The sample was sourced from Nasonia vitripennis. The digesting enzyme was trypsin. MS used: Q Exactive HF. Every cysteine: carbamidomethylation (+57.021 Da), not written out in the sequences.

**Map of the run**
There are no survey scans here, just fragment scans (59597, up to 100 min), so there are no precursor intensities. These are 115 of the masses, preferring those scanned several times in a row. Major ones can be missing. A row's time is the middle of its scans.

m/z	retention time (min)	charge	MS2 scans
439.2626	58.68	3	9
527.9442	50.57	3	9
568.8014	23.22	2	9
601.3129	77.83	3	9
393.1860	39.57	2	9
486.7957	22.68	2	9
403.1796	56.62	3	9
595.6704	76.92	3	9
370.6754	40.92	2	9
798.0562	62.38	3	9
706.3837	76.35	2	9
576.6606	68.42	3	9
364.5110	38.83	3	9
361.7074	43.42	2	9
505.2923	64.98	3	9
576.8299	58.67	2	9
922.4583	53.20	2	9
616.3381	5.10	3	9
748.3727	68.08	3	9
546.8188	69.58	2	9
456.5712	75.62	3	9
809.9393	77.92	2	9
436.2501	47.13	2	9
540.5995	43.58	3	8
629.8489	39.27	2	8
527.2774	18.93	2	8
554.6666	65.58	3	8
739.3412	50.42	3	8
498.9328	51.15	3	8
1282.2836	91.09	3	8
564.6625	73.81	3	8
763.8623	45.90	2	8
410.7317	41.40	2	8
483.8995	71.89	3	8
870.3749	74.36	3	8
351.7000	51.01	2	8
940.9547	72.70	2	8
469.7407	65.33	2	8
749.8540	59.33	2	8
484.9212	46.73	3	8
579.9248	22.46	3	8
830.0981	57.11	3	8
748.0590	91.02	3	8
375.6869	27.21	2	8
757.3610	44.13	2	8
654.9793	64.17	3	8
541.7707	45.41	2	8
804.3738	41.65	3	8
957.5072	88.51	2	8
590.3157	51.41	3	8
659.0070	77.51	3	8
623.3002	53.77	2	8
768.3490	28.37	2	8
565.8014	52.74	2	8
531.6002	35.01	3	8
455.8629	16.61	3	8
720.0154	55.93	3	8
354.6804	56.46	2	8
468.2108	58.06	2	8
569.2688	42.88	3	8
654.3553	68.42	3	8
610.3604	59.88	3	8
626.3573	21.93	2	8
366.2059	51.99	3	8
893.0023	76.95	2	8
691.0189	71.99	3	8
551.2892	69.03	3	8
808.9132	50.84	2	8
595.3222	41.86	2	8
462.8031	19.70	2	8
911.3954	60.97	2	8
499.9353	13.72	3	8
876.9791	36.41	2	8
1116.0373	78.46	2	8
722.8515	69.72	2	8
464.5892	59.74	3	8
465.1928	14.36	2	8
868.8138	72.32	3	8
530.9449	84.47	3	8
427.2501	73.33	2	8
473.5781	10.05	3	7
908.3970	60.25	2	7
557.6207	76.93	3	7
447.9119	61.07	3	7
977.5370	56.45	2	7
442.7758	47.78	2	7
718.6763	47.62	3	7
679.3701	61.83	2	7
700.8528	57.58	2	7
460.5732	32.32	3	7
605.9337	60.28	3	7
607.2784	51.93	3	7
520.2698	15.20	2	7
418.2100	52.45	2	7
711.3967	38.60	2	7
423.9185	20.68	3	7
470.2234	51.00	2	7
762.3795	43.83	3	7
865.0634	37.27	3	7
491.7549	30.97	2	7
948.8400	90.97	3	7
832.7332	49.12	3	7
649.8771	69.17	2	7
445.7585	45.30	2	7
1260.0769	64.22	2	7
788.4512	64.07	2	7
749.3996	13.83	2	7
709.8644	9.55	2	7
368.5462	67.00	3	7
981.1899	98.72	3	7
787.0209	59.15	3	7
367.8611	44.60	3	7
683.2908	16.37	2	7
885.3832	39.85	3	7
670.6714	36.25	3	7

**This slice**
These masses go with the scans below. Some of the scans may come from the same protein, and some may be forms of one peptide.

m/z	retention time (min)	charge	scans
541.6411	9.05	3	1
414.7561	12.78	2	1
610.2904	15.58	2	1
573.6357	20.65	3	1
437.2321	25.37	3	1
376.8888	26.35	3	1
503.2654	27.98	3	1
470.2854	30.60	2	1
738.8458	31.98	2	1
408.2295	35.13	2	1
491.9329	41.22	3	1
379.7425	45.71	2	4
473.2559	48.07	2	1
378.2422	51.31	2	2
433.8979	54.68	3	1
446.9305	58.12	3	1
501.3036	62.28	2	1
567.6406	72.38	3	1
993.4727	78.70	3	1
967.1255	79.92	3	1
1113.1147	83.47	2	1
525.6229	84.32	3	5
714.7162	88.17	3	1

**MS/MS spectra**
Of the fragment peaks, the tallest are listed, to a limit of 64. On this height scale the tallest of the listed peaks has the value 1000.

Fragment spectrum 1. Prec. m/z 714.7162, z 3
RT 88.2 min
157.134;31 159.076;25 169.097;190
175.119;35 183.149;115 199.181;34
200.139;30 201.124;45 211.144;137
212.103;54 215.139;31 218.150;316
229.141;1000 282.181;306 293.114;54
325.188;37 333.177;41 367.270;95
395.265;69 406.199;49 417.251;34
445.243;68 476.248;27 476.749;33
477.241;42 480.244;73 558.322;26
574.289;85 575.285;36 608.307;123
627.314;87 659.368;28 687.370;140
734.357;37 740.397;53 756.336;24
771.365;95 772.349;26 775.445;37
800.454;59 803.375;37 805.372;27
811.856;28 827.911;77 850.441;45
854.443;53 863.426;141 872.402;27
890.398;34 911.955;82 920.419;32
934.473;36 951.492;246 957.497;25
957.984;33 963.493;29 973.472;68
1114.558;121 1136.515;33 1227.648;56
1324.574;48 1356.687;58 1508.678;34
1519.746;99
ID: ILLHDHDEYLNKDVFLR as its M+2 isotope, 55% or something else, 45%
Protein: N-acyl-aliphatic-L-amino acid amidohydrolase (A0A7M7R4K2), if the peptide is right
Fragment ions: [(973.472, "b8"), (325.188, "y5++"), (175.119, "y1"), (199.181, "a2"), (957.497, "y15++")]

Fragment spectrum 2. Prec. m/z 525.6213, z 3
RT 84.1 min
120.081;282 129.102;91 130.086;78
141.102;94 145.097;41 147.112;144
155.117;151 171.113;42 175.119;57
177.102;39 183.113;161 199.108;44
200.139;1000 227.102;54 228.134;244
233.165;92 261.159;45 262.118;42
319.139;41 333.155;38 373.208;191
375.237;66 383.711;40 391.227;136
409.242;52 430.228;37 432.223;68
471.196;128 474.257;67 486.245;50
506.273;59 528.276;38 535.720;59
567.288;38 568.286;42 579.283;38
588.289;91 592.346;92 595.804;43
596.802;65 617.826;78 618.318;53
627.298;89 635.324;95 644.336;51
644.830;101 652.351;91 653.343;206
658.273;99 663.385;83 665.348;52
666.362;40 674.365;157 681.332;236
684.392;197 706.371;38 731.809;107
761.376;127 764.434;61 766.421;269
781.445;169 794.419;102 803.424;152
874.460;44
ID: TPEEVALATAFNALK, 90%
Protein: Deoxyribonuclease TATDN1 (100116497, A0A7M7HCG4)
Fragment ions: [(120.081, "imm. F"), (147.112, "y1"), (592.346, "y5"), (129.102, "y1-H2O"), (627.298, "b6"), (663.385, "y6"), (130.086, "y1-NH3"), (764.434, "y7"), (199.108, "b2"), (171.113, "a2")]

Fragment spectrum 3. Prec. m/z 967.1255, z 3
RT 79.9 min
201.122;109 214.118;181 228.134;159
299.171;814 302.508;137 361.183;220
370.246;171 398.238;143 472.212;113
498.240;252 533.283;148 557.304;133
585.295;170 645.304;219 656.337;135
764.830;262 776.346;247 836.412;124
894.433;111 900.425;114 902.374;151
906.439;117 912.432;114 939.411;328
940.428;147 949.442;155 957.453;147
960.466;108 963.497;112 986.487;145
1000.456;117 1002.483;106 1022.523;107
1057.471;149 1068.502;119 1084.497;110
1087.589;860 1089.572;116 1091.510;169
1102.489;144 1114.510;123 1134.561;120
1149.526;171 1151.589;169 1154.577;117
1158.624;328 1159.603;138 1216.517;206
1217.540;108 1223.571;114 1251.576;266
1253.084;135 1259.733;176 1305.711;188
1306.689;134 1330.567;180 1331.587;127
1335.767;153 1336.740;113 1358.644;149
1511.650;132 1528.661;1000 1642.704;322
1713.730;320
ID: ALNVGFALDEGVANPTNNYYMFHGER, 99%
Protein: N-acyl-aliphatic-L-amino acid amidohydrolase (A0A7M7R4K2)
Fragment ions: [(1528.661, "y12"), (299.171, "b3"), (939.411, "y7"), (1642.704, "y13"), (1713.730, "y14"), (1251.576, "y22++"), (764.830, "y12++"), (498.240, "y4"), (776.346, "y6"), (361.183, "y3"), (645.304, "y5"), (1216.517, "y9"), (214.118, "NV internal"), (1330.567, "y10"), (370.246, "a4"), (1149.526, "y20++"), (585.295, "b6-NH3"), (228.134, "LN internal"), (1057.471, "y18++"), (1102.489, "y8"), (398.238, "b4"), (656.337, "b7-NH3"), (1511.650, "y12-NH3")]

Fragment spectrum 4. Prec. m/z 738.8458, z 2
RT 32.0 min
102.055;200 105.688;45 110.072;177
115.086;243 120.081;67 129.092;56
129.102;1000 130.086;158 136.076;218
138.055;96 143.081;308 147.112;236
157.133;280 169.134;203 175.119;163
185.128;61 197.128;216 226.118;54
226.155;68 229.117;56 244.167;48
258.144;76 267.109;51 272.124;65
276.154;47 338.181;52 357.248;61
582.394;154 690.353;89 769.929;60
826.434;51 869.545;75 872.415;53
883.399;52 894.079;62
ID: none found

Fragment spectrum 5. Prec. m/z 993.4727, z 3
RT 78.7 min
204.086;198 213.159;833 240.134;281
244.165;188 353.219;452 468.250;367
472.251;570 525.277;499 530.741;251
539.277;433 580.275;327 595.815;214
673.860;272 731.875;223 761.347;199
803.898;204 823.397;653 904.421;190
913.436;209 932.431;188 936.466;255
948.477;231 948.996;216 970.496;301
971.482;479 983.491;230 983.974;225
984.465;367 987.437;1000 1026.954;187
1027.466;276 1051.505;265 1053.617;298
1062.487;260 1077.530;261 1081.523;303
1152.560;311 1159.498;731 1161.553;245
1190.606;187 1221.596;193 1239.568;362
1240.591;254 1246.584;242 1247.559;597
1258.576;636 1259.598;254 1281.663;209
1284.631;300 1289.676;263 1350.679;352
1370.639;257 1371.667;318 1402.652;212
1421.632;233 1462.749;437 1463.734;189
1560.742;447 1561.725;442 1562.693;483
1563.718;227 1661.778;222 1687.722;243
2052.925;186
ID: CMKPVSLDEVVLGQYVGDPESSDPEAR as its M+1 isotope, 90%
Protein: Glucose-6-phosphate 1-dehydrogenase (A0A7M7GDQ2)
Fragment ions: [(987.437, "y9"), (1159.498, "y11"), (1258.576, "y12"), (472.251, "y4"), (580.275, "b10++"), (1152.560, "b21++"), (1081.523, "y20++"), (1240.591, "b11-H2O"), (530.741, "b9++"), (1421.632, "y13"), (913.436, "b8-H2O"), (761.347, "y7")]

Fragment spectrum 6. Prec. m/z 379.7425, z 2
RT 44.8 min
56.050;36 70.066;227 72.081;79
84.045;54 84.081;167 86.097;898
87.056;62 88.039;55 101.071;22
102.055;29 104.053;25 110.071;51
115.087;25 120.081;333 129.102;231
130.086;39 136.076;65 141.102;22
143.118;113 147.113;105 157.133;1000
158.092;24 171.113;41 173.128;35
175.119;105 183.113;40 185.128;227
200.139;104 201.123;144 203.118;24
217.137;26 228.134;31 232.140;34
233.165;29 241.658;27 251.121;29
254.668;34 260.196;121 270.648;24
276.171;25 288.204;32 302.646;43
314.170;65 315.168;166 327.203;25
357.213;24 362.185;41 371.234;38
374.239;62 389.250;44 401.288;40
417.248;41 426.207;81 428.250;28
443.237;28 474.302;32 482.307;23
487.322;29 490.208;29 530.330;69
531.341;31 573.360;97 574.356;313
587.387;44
ID: AISLNLK, 90% or ALSLNIK, 5%
Protein: Ubiquitin-like modifier-activating enzyme ATG7 (A0A7M7QXX2)
Fragment ions, assuming the first: [(157.133, "a2"), (86.097, "imm. L/I"), (574.356, "y5"), (129.102, "y1-H2O"), (185.128, "b2"), (84.081, "imm. K-NH3"), (315.168, "SLN internal"), (201.123, "IS internal"), (260.196, "y2"), (147.113, "y1"), (200.139, "LN-CO internal"), (87.056, "imm. N"), (374.239, "y3"), (183.113, "IS-H2O internal"), (130.086, "y1-NH3"), (173.128, "IS-CO internal"), (228.134, "LN internal"), (487.322, "y4"), (428.250, "ISLN internal"), (357.213, "y3-NH3")]

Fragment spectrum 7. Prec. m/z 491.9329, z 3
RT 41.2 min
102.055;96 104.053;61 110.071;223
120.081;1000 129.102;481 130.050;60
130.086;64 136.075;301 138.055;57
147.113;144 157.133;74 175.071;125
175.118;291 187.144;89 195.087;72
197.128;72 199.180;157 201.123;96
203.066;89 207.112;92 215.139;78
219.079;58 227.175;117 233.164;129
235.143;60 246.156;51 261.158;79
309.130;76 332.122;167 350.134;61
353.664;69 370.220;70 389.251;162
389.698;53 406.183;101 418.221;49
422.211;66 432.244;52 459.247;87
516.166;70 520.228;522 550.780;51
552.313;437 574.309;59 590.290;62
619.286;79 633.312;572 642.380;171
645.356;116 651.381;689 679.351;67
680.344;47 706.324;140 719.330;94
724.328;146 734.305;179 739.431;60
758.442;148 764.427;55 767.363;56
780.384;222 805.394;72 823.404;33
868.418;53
ID: GHNITNSVVYTIR, 99%
Protein: Ubiquitin-like modifier-activating enzyme ATG7 (A0A7M7QXX2)
Fragment ions: [(651.381, "y5"), (552.313, "y4"), (136.075, "imm. Y"), (175.118, "y1"), (110.071, "imm. H"), (389.251, "y3"), (706.324, "b7-H2O"), (309.130, "b3"), (805.394, "b8-H2O"), (195.087, "b2"), (353.664, "b7-H2O++"), (422.211, "b4"), (823.404, "b8")]
Another precursor seems to contribute: DSFLNCAR, charge 2, m/z 491.72; its peaks: b2 203.066, y2 246.156, b3 350.134, y3 406.183, y4 520.228, y5 633.312, y6 780.384

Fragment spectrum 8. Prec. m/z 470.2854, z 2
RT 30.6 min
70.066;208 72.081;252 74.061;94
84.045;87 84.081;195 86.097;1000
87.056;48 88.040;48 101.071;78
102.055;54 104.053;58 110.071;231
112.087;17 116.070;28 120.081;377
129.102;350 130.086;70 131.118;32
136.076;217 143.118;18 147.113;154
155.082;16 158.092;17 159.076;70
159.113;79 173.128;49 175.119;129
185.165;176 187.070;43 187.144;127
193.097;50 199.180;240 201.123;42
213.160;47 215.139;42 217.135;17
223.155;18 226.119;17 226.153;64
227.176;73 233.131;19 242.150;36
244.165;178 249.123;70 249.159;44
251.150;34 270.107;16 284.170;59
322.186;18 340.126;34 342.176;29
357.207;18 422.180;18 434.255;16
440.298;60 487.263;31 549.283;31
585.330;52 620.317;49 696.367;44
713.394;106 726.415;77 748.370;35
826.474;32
ID: ILQNNLPK, 99%
Protein: Vacuolar protein sorting-associated protein 53 homolog (A0A7M7G5K0)
Fragment ions: [(86.097, "imm. L/I"), (129.102, "y1-H2O"), (199.180, "a2"), (70.066, "imm. P"), (84.081, "imm. K-NH3"), (244.165, "y2"), (147.113, "y1"), (713.394, "y6"), (84.045, "imm. Q-NH3"), (101.071, "imm. Q"), (227.176, "b2"), (130.086, "y1-NH3"), (226.153, "y2-H2O"), (585.330, "y5"), (87.056, "imm. N"), (696.367, "y6-NH3"), (826.474, "y7"), (342.176, "NNL internal"), (357.207, "y6++")]

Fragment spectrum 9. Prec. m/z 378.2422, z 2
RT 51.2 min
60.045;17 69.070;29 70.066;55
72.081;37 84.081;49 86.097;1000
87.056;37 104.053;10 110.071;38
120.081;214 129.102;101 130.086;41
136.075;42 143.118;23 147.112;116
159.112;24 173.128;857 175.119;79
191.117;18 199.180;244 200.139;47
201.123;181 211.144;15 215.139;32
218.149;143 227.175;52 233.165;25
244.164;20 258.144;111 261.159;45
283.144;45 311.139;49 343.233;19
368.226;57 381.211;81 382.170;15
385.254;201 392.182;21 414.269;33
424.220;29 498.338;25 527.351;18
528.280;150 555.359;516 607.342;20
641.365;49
ID: SLGLPIR, 85% or something else, 15%
Protein: N-acyl-aliphatic-L-amino acid amidohydrolase (A0A7M7R4K2)
Fragment ions: [(86.097, "imm. L/I"), (173.128, "a2"), (555.359, "y5"), (385.254, "y3"), (201.123, "b2"), (258.144, "b3"), (175.119, "y1"), (368.226, "y3-NH3"), (70.066, "imm. P"), (498.338, "y4"), (60.045, "a1"), (211.144, "LP internal")]

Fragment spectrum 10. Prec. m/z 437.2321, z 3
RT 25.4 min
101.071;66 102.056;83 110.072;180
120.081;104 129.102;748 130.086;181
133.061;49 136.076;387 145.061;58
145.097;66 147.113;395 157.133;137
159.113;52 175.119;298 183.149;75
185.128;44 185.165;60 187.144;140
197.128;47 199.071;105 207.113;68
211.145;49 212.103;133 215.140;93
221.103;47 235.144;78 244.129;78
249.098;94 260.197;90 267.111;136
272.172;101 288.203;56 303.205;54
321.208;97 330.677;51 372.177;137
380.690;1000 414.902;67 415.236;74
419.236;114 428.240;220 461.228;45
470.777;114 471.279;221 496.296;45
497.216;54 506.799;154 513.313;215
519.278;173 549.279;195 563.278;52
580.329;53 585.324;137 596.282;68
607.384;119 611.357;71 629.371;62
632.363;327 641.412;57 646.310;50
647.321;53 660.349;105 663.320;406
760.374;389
ID: (ac)-SKIEEANAHIR, 50% or something else, 50%
Protein: Gamma-soluble NSF attachment protein (100119319, A0A7M7G7Q1), if the peptide is right
Fragment ions: [(175.119, "y1"), (110.072, "imm. H"), (102.056, "a1"), (288.203, "y2"), (496.296, "y4"), (461.228, "y8-H2O++")]

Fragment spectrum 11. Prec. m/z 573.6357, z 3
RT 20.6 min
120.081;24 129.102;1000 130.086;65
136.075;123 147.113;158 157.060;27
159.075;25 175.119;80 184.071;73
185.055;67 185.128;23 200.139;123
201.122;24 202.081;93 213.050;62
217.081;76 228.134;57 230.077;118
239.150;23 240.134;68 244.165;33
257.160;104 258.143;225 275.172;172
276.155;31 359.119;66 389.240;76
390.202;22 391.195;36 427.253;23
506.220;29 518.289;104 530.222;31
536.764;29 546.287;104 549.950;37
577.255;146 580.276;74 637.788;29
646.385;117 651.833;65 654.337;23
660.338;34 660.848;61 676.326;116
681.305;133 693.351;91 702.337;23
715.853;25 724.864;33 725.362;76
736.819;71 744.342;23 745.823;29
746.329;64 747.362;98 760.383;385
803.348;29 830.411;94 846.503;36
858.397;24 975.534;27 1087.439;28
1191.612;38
ID: AKAEQSEETVKEITR, 99%
Protein: Vacuolar protein sorting-associated protein 53 homolog (A0A7M7G5K0)
Fragment ions: [(760.383, "y13++"), (200.139, "b2"), (646.385, "y5"), (518.289, "y4"), (175.119, "y1"), (651.833, "y11-NH3++"), (1191.612, "y10"), (549.950, "y14+++"), (846.503, "y7"), (660.338, "y11++"), (724.864, "y12++"), (975.534, "y8"), (715.853, "y12-H2O++"), (744.342, "b7")]
Another precursor seems to contribute: NDESDSNQHFGVDQK, charge 3, m/z 573.91; its peaks: y1 147.113, b2 230.077, b3 359.119, y5 546.287, y6 693.351, y7 830.411

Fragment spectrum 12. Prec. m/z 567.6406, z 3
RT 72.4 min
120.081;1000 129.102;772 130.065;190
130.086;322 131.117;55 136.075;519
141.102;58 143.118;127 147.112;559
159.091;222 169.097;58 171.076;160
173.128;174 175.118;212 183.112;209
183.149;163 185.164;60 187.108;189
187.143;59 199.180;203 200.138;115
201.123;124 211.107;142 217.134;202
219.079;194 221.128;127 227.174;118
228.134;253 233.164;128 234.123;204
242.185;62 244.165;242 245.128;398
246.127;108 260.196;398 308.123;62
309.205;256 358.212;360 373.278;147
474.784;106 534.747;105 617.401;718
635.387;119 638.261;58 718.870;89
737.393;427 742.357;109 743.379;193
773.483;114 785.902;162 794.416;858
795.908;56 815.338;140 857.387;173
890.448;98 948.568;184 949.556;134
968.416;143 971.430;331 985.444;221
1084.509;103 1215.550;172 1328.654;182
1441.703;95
ID: INNERWDGVPFILK, 99%
Protein: Glucose-6-phosphate 1-dehydrogenase (A0A7M7GDQ2)
Fragment ions: [(120.081, "imm. F"), (794.416, "y13++"), (129.102, "y1-H2O"), (617.401, "y5"), (147.112, "y1"), (737.393, "y12++"), (245.128, "PF internal"), (260.196, "y2"), (358.212, "PFI internal"), (130.086, "y1-NH3"), (309.205, "y5++"), (228.134, "b2"), (159.091, "imm. W"), (985.444, "b8"), (199.180, "IL-CO internal"), (217.134, "PF-CO internal"), (1328.654, "b11"), (785.902, "y13-NH3++"), (373.278, "y3"), (968.416, "b8-NH3"), (211.107, "b2-NH3"), (227.174, "IL internal"), (200.138, "a2"), (773.483, "y7"), (1084.509, "b9"), (1441.703, "b12"), (242.185, "y2-H2O"), (187.143, "y3++")]

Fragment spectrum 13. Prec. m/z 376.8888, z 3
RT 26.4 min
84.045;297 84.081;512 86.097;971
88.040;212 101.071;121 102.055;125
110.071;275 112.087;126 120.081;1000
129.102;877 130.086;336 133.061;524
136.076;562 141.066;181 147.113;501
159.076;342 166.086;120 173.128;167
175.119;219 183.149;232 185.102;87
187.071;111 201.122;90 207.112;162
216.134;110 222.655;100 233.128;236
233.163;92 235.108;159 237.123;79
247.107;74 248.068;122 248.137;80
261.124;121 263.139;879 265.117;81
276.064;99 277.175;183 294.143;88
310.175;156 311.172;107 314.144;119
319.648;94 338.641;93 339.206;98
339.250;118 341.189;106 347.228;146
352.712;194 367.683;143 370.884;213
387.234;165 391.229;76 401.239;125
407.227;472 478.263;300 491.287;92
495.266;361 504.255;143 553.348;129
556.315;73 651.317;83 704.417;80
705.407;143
ID: QNIRPIPYK, 98%
Protein: Glucose-6-phosphate 1-dehydrogenase (A0A7M7GDQ2)
Fragment ions: [(86.097, "imm. L/I"), (129.102, "y1-H2O"), (136.076, "imm. Y"), (84.081, "imm. K-NH3"), (147.113, "y1"), (407.227, "y3"), (495.266, "b4-NH3"), (130.086, "y1-NH3"), (84.045, "imm. Q-NH3"), (370.884, "parent-H2O+++"), (352.712, "b6-H2O++"), (387.234, "y6++"), (310.175, "y2"), (705.407, "b6-NH3"), (112.087, "imm. R-NH3"), (401.239, "b7-H2O++"), (101.071, "a1"), (704.417, "b6-H2O"), (248.137, "b4-NH3++")]

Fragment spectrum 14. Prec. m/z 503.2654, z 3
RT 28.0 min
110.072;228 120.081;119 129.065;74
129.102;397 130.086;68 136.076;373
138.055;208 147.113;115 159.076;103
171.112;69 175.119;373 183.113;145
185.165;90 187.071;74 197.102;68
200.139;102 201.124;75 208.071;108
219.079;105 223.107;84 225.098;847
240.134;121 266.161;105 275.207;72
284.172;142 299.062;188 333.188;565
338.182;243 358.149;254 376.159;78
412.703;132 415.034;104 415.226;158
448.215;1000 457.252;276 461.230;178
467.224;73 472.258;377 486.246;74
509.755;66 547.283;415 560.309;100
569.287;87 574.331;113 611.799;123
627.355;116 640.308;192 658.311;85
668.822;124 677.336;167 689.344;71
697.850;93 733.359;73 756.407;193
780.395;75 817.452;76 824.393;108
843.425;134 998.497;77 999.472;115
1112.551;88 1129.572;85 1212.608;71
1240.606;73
ID: IGSLDNTTYKPGGGK, 90%
Protein: Microtubule-associated protein (A0A7M7PY68)
Fragment ions: [(547.283, "b10++"), (129.102, "y1-H2O"), (136.076, "imm. Y"), (415.226, "y5"), (240.134, "b3-H2O"), (147.113, "y1"), (697.850, "y14++"), (569.287, "y11++"), (689.344, "y14-NH3++"), (171.112, "b2"), (130.086, "y1-NH3")]

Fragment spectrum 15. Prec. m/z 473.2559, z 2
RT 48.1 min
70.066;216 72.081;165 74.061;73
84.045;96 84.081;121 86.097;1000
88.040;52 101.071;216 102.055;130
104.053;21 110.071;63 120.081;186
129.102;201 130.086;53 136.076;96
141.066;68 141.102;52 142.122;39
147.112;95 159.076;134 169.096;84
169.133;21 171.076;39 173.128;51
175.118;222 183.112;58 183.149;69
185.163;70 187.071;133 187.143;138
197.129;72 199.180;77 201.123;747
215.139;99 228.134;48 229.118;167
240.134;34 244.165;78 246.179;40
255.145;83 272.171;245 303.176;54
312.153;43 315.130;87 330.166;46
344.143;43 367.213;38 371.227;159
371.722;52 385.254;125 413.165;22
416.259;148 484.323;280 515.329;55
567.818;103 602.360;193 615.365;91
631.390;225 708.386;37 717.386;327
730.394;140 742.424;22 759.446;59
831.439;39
ID: DLDSVIQR, 99%
Protein: Deoxyribonuclease TATDN1 (100116497, A0A7M7HCG4)
Fragment ions: [(86.097, "imm. L/I"), (201.123, "a2"), (717.386, "y6"), (175.118, "y1"), (101.071, "imm. Q"), (602.360, "y5"), (229.118, "b2"), (72.081, "imm. V"), (416.259, "y3"), (84.045, "imm. Q-NH3"), (515.329, "y4"), (303.176, "y2"), (88.040, "a1"), (344.143, "b3"), (413.165, "b4-H2O")]

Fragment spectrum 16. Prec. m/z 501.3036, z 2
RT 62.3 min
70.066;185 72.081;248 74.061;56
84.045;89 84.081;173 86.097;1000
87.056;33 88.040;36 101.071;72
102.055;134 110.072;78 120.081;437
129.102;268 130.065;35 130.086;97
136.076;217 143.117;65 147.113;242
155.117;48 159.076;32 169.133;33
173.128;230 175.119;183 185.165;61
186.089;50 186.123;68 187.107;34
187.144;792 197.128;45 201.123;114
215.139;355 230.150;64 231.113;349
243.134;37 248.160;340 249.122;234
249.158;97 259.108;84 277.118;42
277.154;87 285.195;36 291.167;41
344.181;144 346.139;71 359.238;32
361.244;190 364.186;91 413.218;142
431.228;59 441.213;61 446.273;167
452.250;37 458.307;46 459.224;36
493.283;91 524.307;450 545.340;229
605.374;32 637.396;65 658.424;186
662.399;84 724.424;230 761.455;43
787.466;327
ID: TLEIVSLAR, 99%
Protein: Ubiquitin-like modifier-activating enzyme ATG7 (A0A7M7QXX2)
Fragment ions: [(86.097, "imm. L/I"), (187.144, "a2"), (215.139, "b2"), (787.466, "y7"), (72.081, "imm. V"), (545.340, "y5"), (658.424, "y6"), (175.119, "y1"), (446.273, "y4"), (344.181, "b3"), (102.055, "imm. E"), (84.045, "imm. E-H2O"), (74.061, "a1"), (197.128, "b2-H2O"), (359.238, "y3")]

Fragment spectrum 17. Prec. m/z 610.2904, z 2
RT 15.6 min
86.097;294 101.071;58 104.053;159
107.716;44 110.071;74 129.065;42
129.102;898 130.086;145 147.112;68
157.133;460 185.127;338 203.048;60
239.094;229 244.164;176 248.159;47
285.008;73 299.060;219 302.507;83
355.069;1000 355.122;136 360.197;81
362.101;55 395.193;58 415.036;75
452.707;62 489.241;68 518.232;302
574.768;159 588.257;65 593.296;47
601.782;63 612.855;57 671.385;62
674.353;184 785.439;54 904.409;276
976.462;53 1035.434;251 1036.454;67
ID: ALMDDGKEQGR, 99%
Protein: Ubiquitin-like modifier-activating enzyme ATG7 (A0A7M7QXX2)
Fragment ions: [(157.133, "a2"), (185.127, "b2"), (518.232, "y9++"), (86.097, "imm. L/I"), (904.409, "y8"), (1035.434, "y9"), (674.353, "y6"), (104.053, "imm. M"), (574.768, "y10++"), (360.197, "y3"), (489.241, "y4"), (452.707, "y8++"), (395.193, "y7++"), (101.071, "imm. Q"), (362.101, "MDD internal")]

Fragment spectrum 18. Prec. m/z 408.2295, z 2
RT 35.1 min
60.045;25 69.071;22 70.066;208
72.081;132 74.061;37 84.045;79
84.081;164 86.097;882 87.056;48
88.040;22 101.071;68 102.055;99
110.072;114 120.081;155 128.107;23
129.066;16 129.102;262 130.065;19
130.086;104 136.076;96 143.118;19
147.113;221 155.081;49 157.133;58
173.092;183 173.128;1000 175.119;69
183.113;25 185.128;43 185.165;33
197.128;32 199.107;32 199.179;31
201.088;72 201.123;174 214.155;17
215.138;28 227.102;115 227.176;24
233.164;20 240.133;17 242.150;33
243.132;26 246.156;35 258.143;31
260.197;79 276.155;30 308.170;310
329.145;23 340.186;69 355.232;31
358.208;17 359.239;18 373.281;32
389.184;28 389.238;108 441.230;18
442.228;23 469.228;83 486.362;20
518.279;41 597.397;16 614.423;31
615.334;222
ID: SLPELEK, 65% or TVPEIEK, 15% or something else, 20%
Fragment ions, assuming the first: [(173.128, "a2"), (86.097, "imm. L/I"), (308.170, "y5++"), (129.102, "y1-H2O"), (615.334, "y5"), (147.113, "y1"), (70.066, "imm. P"), (201.123, "b2"), (84.081, "imm. K-NH3"), (227.102, "PE internal"), (389.238, "y3"), (130.086, "y1-NH3"), (102.055, "imm. E"), (469.228, "PELE internal"), (84.045, "imm. E-H2O"), (340.186, "LPE internal"), (518.279, "y4"), (199.107, "PE-CO internal"), (258.143, "y2-H2O"), (276.155, "y2"), (215.138, "EL-CO internal"), (243.132, "EL internal"), (60.045, "a1"), (183.113, "b2-H2O")]

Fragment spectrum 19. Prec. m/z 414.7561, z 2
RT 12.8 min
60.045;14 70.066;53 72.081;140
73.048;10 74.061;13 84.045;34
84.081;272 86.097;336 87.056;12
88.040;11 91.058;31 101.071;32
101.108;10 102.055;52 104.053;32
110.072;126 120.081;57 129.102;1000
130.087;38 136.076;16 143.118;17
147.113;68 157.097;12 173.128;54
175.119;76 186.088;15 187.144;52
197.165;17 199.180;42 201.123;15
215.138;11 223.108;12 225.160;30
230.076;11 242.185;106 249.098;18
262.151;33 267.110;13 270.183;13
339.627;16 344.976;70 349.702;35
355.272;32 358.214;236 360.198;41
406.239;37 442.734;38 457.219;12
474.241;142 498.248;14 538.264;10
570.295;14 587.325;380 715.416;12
ID: LKLNGQR, 99%
Protein: N-acyl-aliphatic-L-amino acid amidohydrolase (A0A7M7R4K2)
Fragment ions: [(587.325, "y5"), (86.097, "imm. L/I"), (84.081, "imm. K-NH3"), (358.214, "y6++"), (474.241, "y4"), (242.185, "b2"), (175.119, "y1"), (360.198, "y3"), (406.239, "parent-NH3++"), (349.702, "y6-NH3++"), (84.045, "imm. Q-NH3"), (101.071, "imm. Q"), (355.272, "b3"), (225.160, "b2-NH3"), (570.295, "y5-NH3"), (87.056, "imm. N"), (457.219, "y4-NH3"), (715.416, "y6"), (101.108, "imm. K")]

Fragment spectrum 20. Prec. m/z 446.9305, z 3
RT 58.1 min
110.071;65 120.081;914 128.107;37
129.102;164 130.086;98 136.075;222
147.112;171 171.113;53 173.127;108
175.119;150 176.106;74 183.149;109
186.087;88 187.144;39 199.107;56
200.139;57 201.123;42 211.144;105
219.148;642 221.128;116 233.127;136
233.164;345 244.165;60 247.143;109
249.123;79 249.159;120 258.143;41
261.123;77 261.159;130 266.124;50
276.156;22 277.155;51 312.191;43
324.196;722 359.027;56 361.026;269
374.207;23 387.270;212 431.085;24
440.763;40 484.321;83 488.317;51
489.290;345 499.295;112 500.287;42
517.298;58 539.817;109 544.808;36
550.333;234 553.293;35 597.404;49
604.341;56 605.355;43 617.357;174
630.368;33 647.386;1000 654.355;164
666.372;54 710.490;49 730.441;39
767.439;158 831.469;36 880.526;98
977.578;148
ID: IFTPLLHQIEK, 99%
Protein: Glucose-6-phosphate 1-dehydrogenase (A0A7M7GDQ2)
Fragment ions: [(120.081, "imm. F"), (233.164, "a2"), (489.290, "y8++"), (147.112, "y1"), (129.102, "y1-H2O"), (654.355, "y5"), (767.439, "y6"), (977.578, "y8"), (261.159, "b2"), (539.817, "y9++"), (130.086, "y1-NH3"), (880.526, "y7"), (110.071, "imm. H"), (517.298, "y4"), (604.341, "y10-H2O++"), (312.191, "TPL internal"), (258.143, "y2-H2O"), (440.763, "y7++"), (276.156, "y2")]

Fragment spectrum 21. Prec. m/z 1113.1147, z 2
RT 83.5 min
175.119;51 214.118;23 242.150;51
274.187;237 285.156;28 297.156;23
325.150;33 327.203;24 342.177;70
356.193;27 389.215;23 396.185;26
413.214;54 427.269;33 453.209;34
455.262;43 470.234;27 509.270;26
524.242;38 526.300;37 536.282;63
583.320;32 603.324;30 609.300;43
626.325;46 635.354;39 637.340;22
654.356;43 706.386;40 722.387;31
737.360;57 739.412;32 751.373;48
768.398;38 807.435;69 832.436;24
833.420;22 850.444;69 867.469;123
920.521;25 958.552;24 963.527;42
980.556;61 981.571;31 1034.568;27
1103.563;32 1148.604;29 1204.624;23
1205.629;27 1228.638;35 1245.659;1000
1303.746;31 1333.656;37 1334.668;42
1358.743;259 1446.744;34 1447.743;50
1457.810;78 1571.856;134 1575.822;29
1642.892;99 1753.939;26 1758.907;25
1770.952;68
ID: IQGGVQANVIPNNITAVFDVR, 90%
Protein: N-acyl-aliphatic-L-amino acid amidohydrolase (A0A7M7R4K2)
Fragment ions: [(1245.659, "y11"), (1358.743, "y12"), (274.187, "y2"), (1571.856, "y14"), (867.469, "b9"), (1642.892, "y15"), (1457.810, "y13"), (342.177, "NNI internal"), (850.444, "b9-NH3"), (807.435, "y7"), (1770.952, "y16"), (536.282, "y4"), (980.556, "b10"), (413.214, "VQAN internal"), (175.119, "y1"), (242.150, "b2"), (751.373, "b8-NH3"), (654.356, "b7"), (455.262, "b5"), (963.527, "b10-NH3"), (706.386, "y6"), (635.354, "y5"), (768.398, "b8"), (1228.638, "y11-NH3"), (427.269, "a5"), (583.320, "b6"), (1148.604, "y10"), (285.156, "GVQ internal"), (356.193, "b4"), (1034.568, "y9"), (920.521, "y8"), (327.203, "NVI internal"), (389.215, "y3"), (214.118, "NV internal")]

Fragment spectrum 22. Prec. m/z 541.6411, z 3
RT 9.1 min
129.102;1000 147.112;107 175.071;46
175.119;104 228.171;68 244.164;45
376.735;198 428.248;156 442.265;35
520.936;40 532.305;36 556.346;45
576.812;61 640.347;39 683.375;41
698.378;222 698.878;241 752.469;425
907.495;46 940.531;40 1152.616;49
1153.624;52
ID: VKKDPDSTPVKPSPK, 99%
Protein: DIRP domain-containing protein (A0A7M7Q7S5)
Fragment ions: [(129.102, "y1-H2O"), (752.469, "y7"), (698.878, "y13++ isotope"), (698.378, "y13++"), (376.735, "y7++"), (428.248, "y4"), (147.112, "y1"), (228.171, "b2"), (576.812, "y11++"), (1153.624, "y11 isotope"), (1152.616, "y11"), (244.164, "y2"), (556.346, "y5"), (683.375, "b6"), (940.531, "y9")]

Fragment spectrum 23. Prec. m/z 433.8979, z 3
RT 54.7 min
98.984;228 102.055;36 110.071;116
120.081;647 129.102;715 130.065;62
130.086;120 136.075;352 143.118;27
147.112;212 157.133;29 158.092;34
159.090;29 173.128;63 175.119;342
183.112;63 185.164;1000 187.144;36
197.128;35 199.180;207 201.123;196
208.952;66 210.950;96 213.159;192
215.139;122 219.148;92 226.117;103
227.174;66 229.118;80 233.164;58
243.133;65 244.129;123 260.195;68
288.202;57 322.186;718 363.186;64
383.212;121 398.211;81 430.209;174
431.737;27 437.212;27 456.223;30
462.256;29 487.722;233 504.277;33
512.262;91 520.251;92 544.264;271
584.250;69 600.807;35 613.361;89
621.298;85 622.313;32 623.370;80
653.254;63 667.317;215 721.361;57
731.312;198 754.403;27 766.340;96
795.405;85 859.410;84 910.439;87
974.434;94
ID: VIIDKFM(ox)DFR, 99%
Protein: N-acyl-aliphatic-L-amino acid amidohydrolase (A0A7M7R4K2)
Fragment ions: [(185.164, "a2"), (322.186, "y2"), (120.081, "imm. F"), (175.119, "y1"), (544.264, "y8++"), (487.722, "y7++"), (667.317, "y5-CH4SO"), (199.180, "II-CO internal"), (731.312, "y5"), (201.123, "ID-CO internal"), (213.159, "b2"), (430.209, "y6++"), (244.129, "DK internal"), (974.434, "y7"), (520.251, "y4-CH4SO"), (512.262, "y8-CH4SO++"), (910.439, "y7-CH4SO"), (859.410, "y6"), (398.211, "y6-CH4SO++"), (229.118, "ID internal"), (584.250, "y4"), (227.174, "II internal"), (600.807, "y9++"), (158.092, "y1-NH3"), (504.277, "IDKF internal"), (437.212, "y3")]

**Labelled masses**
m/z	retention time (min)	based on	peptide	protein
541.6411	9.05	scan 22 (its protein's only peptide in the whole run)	VKKDPDSTPVKPSPK	DIRP domain-containing protein (A0A7M7Q7S5) (rests on one peptide)
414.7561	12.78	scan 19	LKLNGQR	N-acyl-aliphatic-L-amino acid amidohydrolase (A0A7M7R4K2)
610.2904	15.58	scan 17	ALMDDGKEQGR	Ubiquitin-like modifier-activating enzyme ATG7 (A0A7M7QXX2)
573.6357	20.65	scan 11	AKAEQSEETVKEITR	Vacuolar protein sorting-associated protein 53 homolog (A0A7M7G5K0)
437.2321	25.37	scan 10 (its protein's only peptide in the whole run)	(ac)-SKIEEANAHIR (only a guess)	Gamma-soluble NSF attachment protein (A0A7M7G7Q1), if the peptide is right (rests on one peptide)
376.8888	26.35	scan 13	QNIRPIPYK	Glucose-6-phosphate 1-dehydrogenase (A0A7M7GDQ2)
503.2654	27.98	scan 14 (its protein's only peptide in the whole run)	IGSLDNTTYKPGGGK	Microtubule-associated protein (A0A7M7PY68) (rests on one peptide)
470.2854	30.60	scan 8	ILQNNLPK	Vacuolar protein sorting-associated protein 53 homolog (A0A7M7G5K0)
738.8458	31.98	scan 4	not assigned	-
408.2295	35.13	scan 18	SLPELEK (uncertain)	-
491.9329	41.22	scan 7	GHNITNSVVYTIR	Ubiquitin-like modifier-activating enzyme ATG7 (A0A7M7QXX2)
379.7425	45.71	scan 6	AISLNLK	Ubiquitin-like modifier-activating enzyme ATG7 (A0A7M7QXX2)
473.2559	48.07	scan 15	DLDSVIQR	Deoxyribonuclease TATDN1 (A0A7M7HCG4)
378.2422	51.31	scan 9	SLGLPIR	N-acyl-aliphatic-L-amino acid amidohydrolase (A0A7M7R4K2)
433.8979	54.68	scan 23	VIIDKFM(ox)DFR	N-acyl-aliphatic-L-amino acid amidohydrolase (A0A7M7R4K2)
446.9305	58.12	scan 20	IFTPLLHQIEK	Glucose-6-phosphate 1-dehydrogenase (A0A7M7GDQ2)
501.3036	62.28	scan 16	TLEIVSLAR	Ubiquitin-like modifier-activating enzyme ATG7 (A0A7M7QXX2)
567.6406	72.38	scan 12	INNERWDGVPFILK	Glucose-6-phosphate 1-dehydrogenase (A0A7M7GDQ2)
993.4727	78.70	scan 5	CMKPVSLDEVVLGQYVGDPESSDPEAR as its M+1 isotope	Glucose-6-phosphate 1-dehydrogenase (A0A7M7GDQ2)
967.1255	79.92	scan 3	ALNVGFALDEGVANPTNNYYMFHGER	N-acyl-aliphatic-L-amino acid amidohydrolase (A0A7M7R4K2)
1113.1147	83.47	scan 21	IQGGVQANVIPNNITAVFDVR	N-acyl-aliphatic-L-amino acid amidohydrolase (A0A7M7R4K2)
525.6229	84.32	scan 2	TPEEVALATAFNALK	Deoxyribonuclease TATDN1 (A0A7M7HCG4)
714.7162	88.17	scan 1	ILLHDHDEYLNKDVFLR as its M+2 isotope (uncertain)	N-acyl-aliphatic-L-amino acid amidohydrolase (A0A7M7R4K2), if the peptide is right

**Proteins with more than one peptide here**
- Scans 2 and 15: 2 peptides of Deoxyribonuclease TATDN1 (100116497, A0A7M7HCG4). These scans cover residues 41-48 and 289-303 of its 309 residues.
- Scans 3, 9, 19, 21 and 23: 5 peptides of N-acyl-aliphatic-L-amino acid amidohydrolase (A0A7M7R4K2). These scans cover residues 45-51, 129-135, 167-192, 222-231 and 256-276 of its 401 residues. Scan 1 may belong here too.
- Scans 5, 12, 13 and 20: 4 peptides of Glucose-6-phosphate 1-dehydrogenase (A0A7M7GDQ2). These scans cover residues 315-341, 366-379 and 486-505 of its 536 residues.
- Scans 6, 7, 16 and 17: 4 peptides of Ubiquitin-like modifier-activating enzyme ATG7 (A0A7M7QXX2). These scans cover residues 201-209, 269-281, 331-337 and 587-597 of its 695 residues.
- Scans 8 and 11: 2 peptides of Vacuolar protein sorting-associated protein 53 homolog (A0A7M7G5K0). These scans cover residues 116-130 and 514-521 of its 848 residues.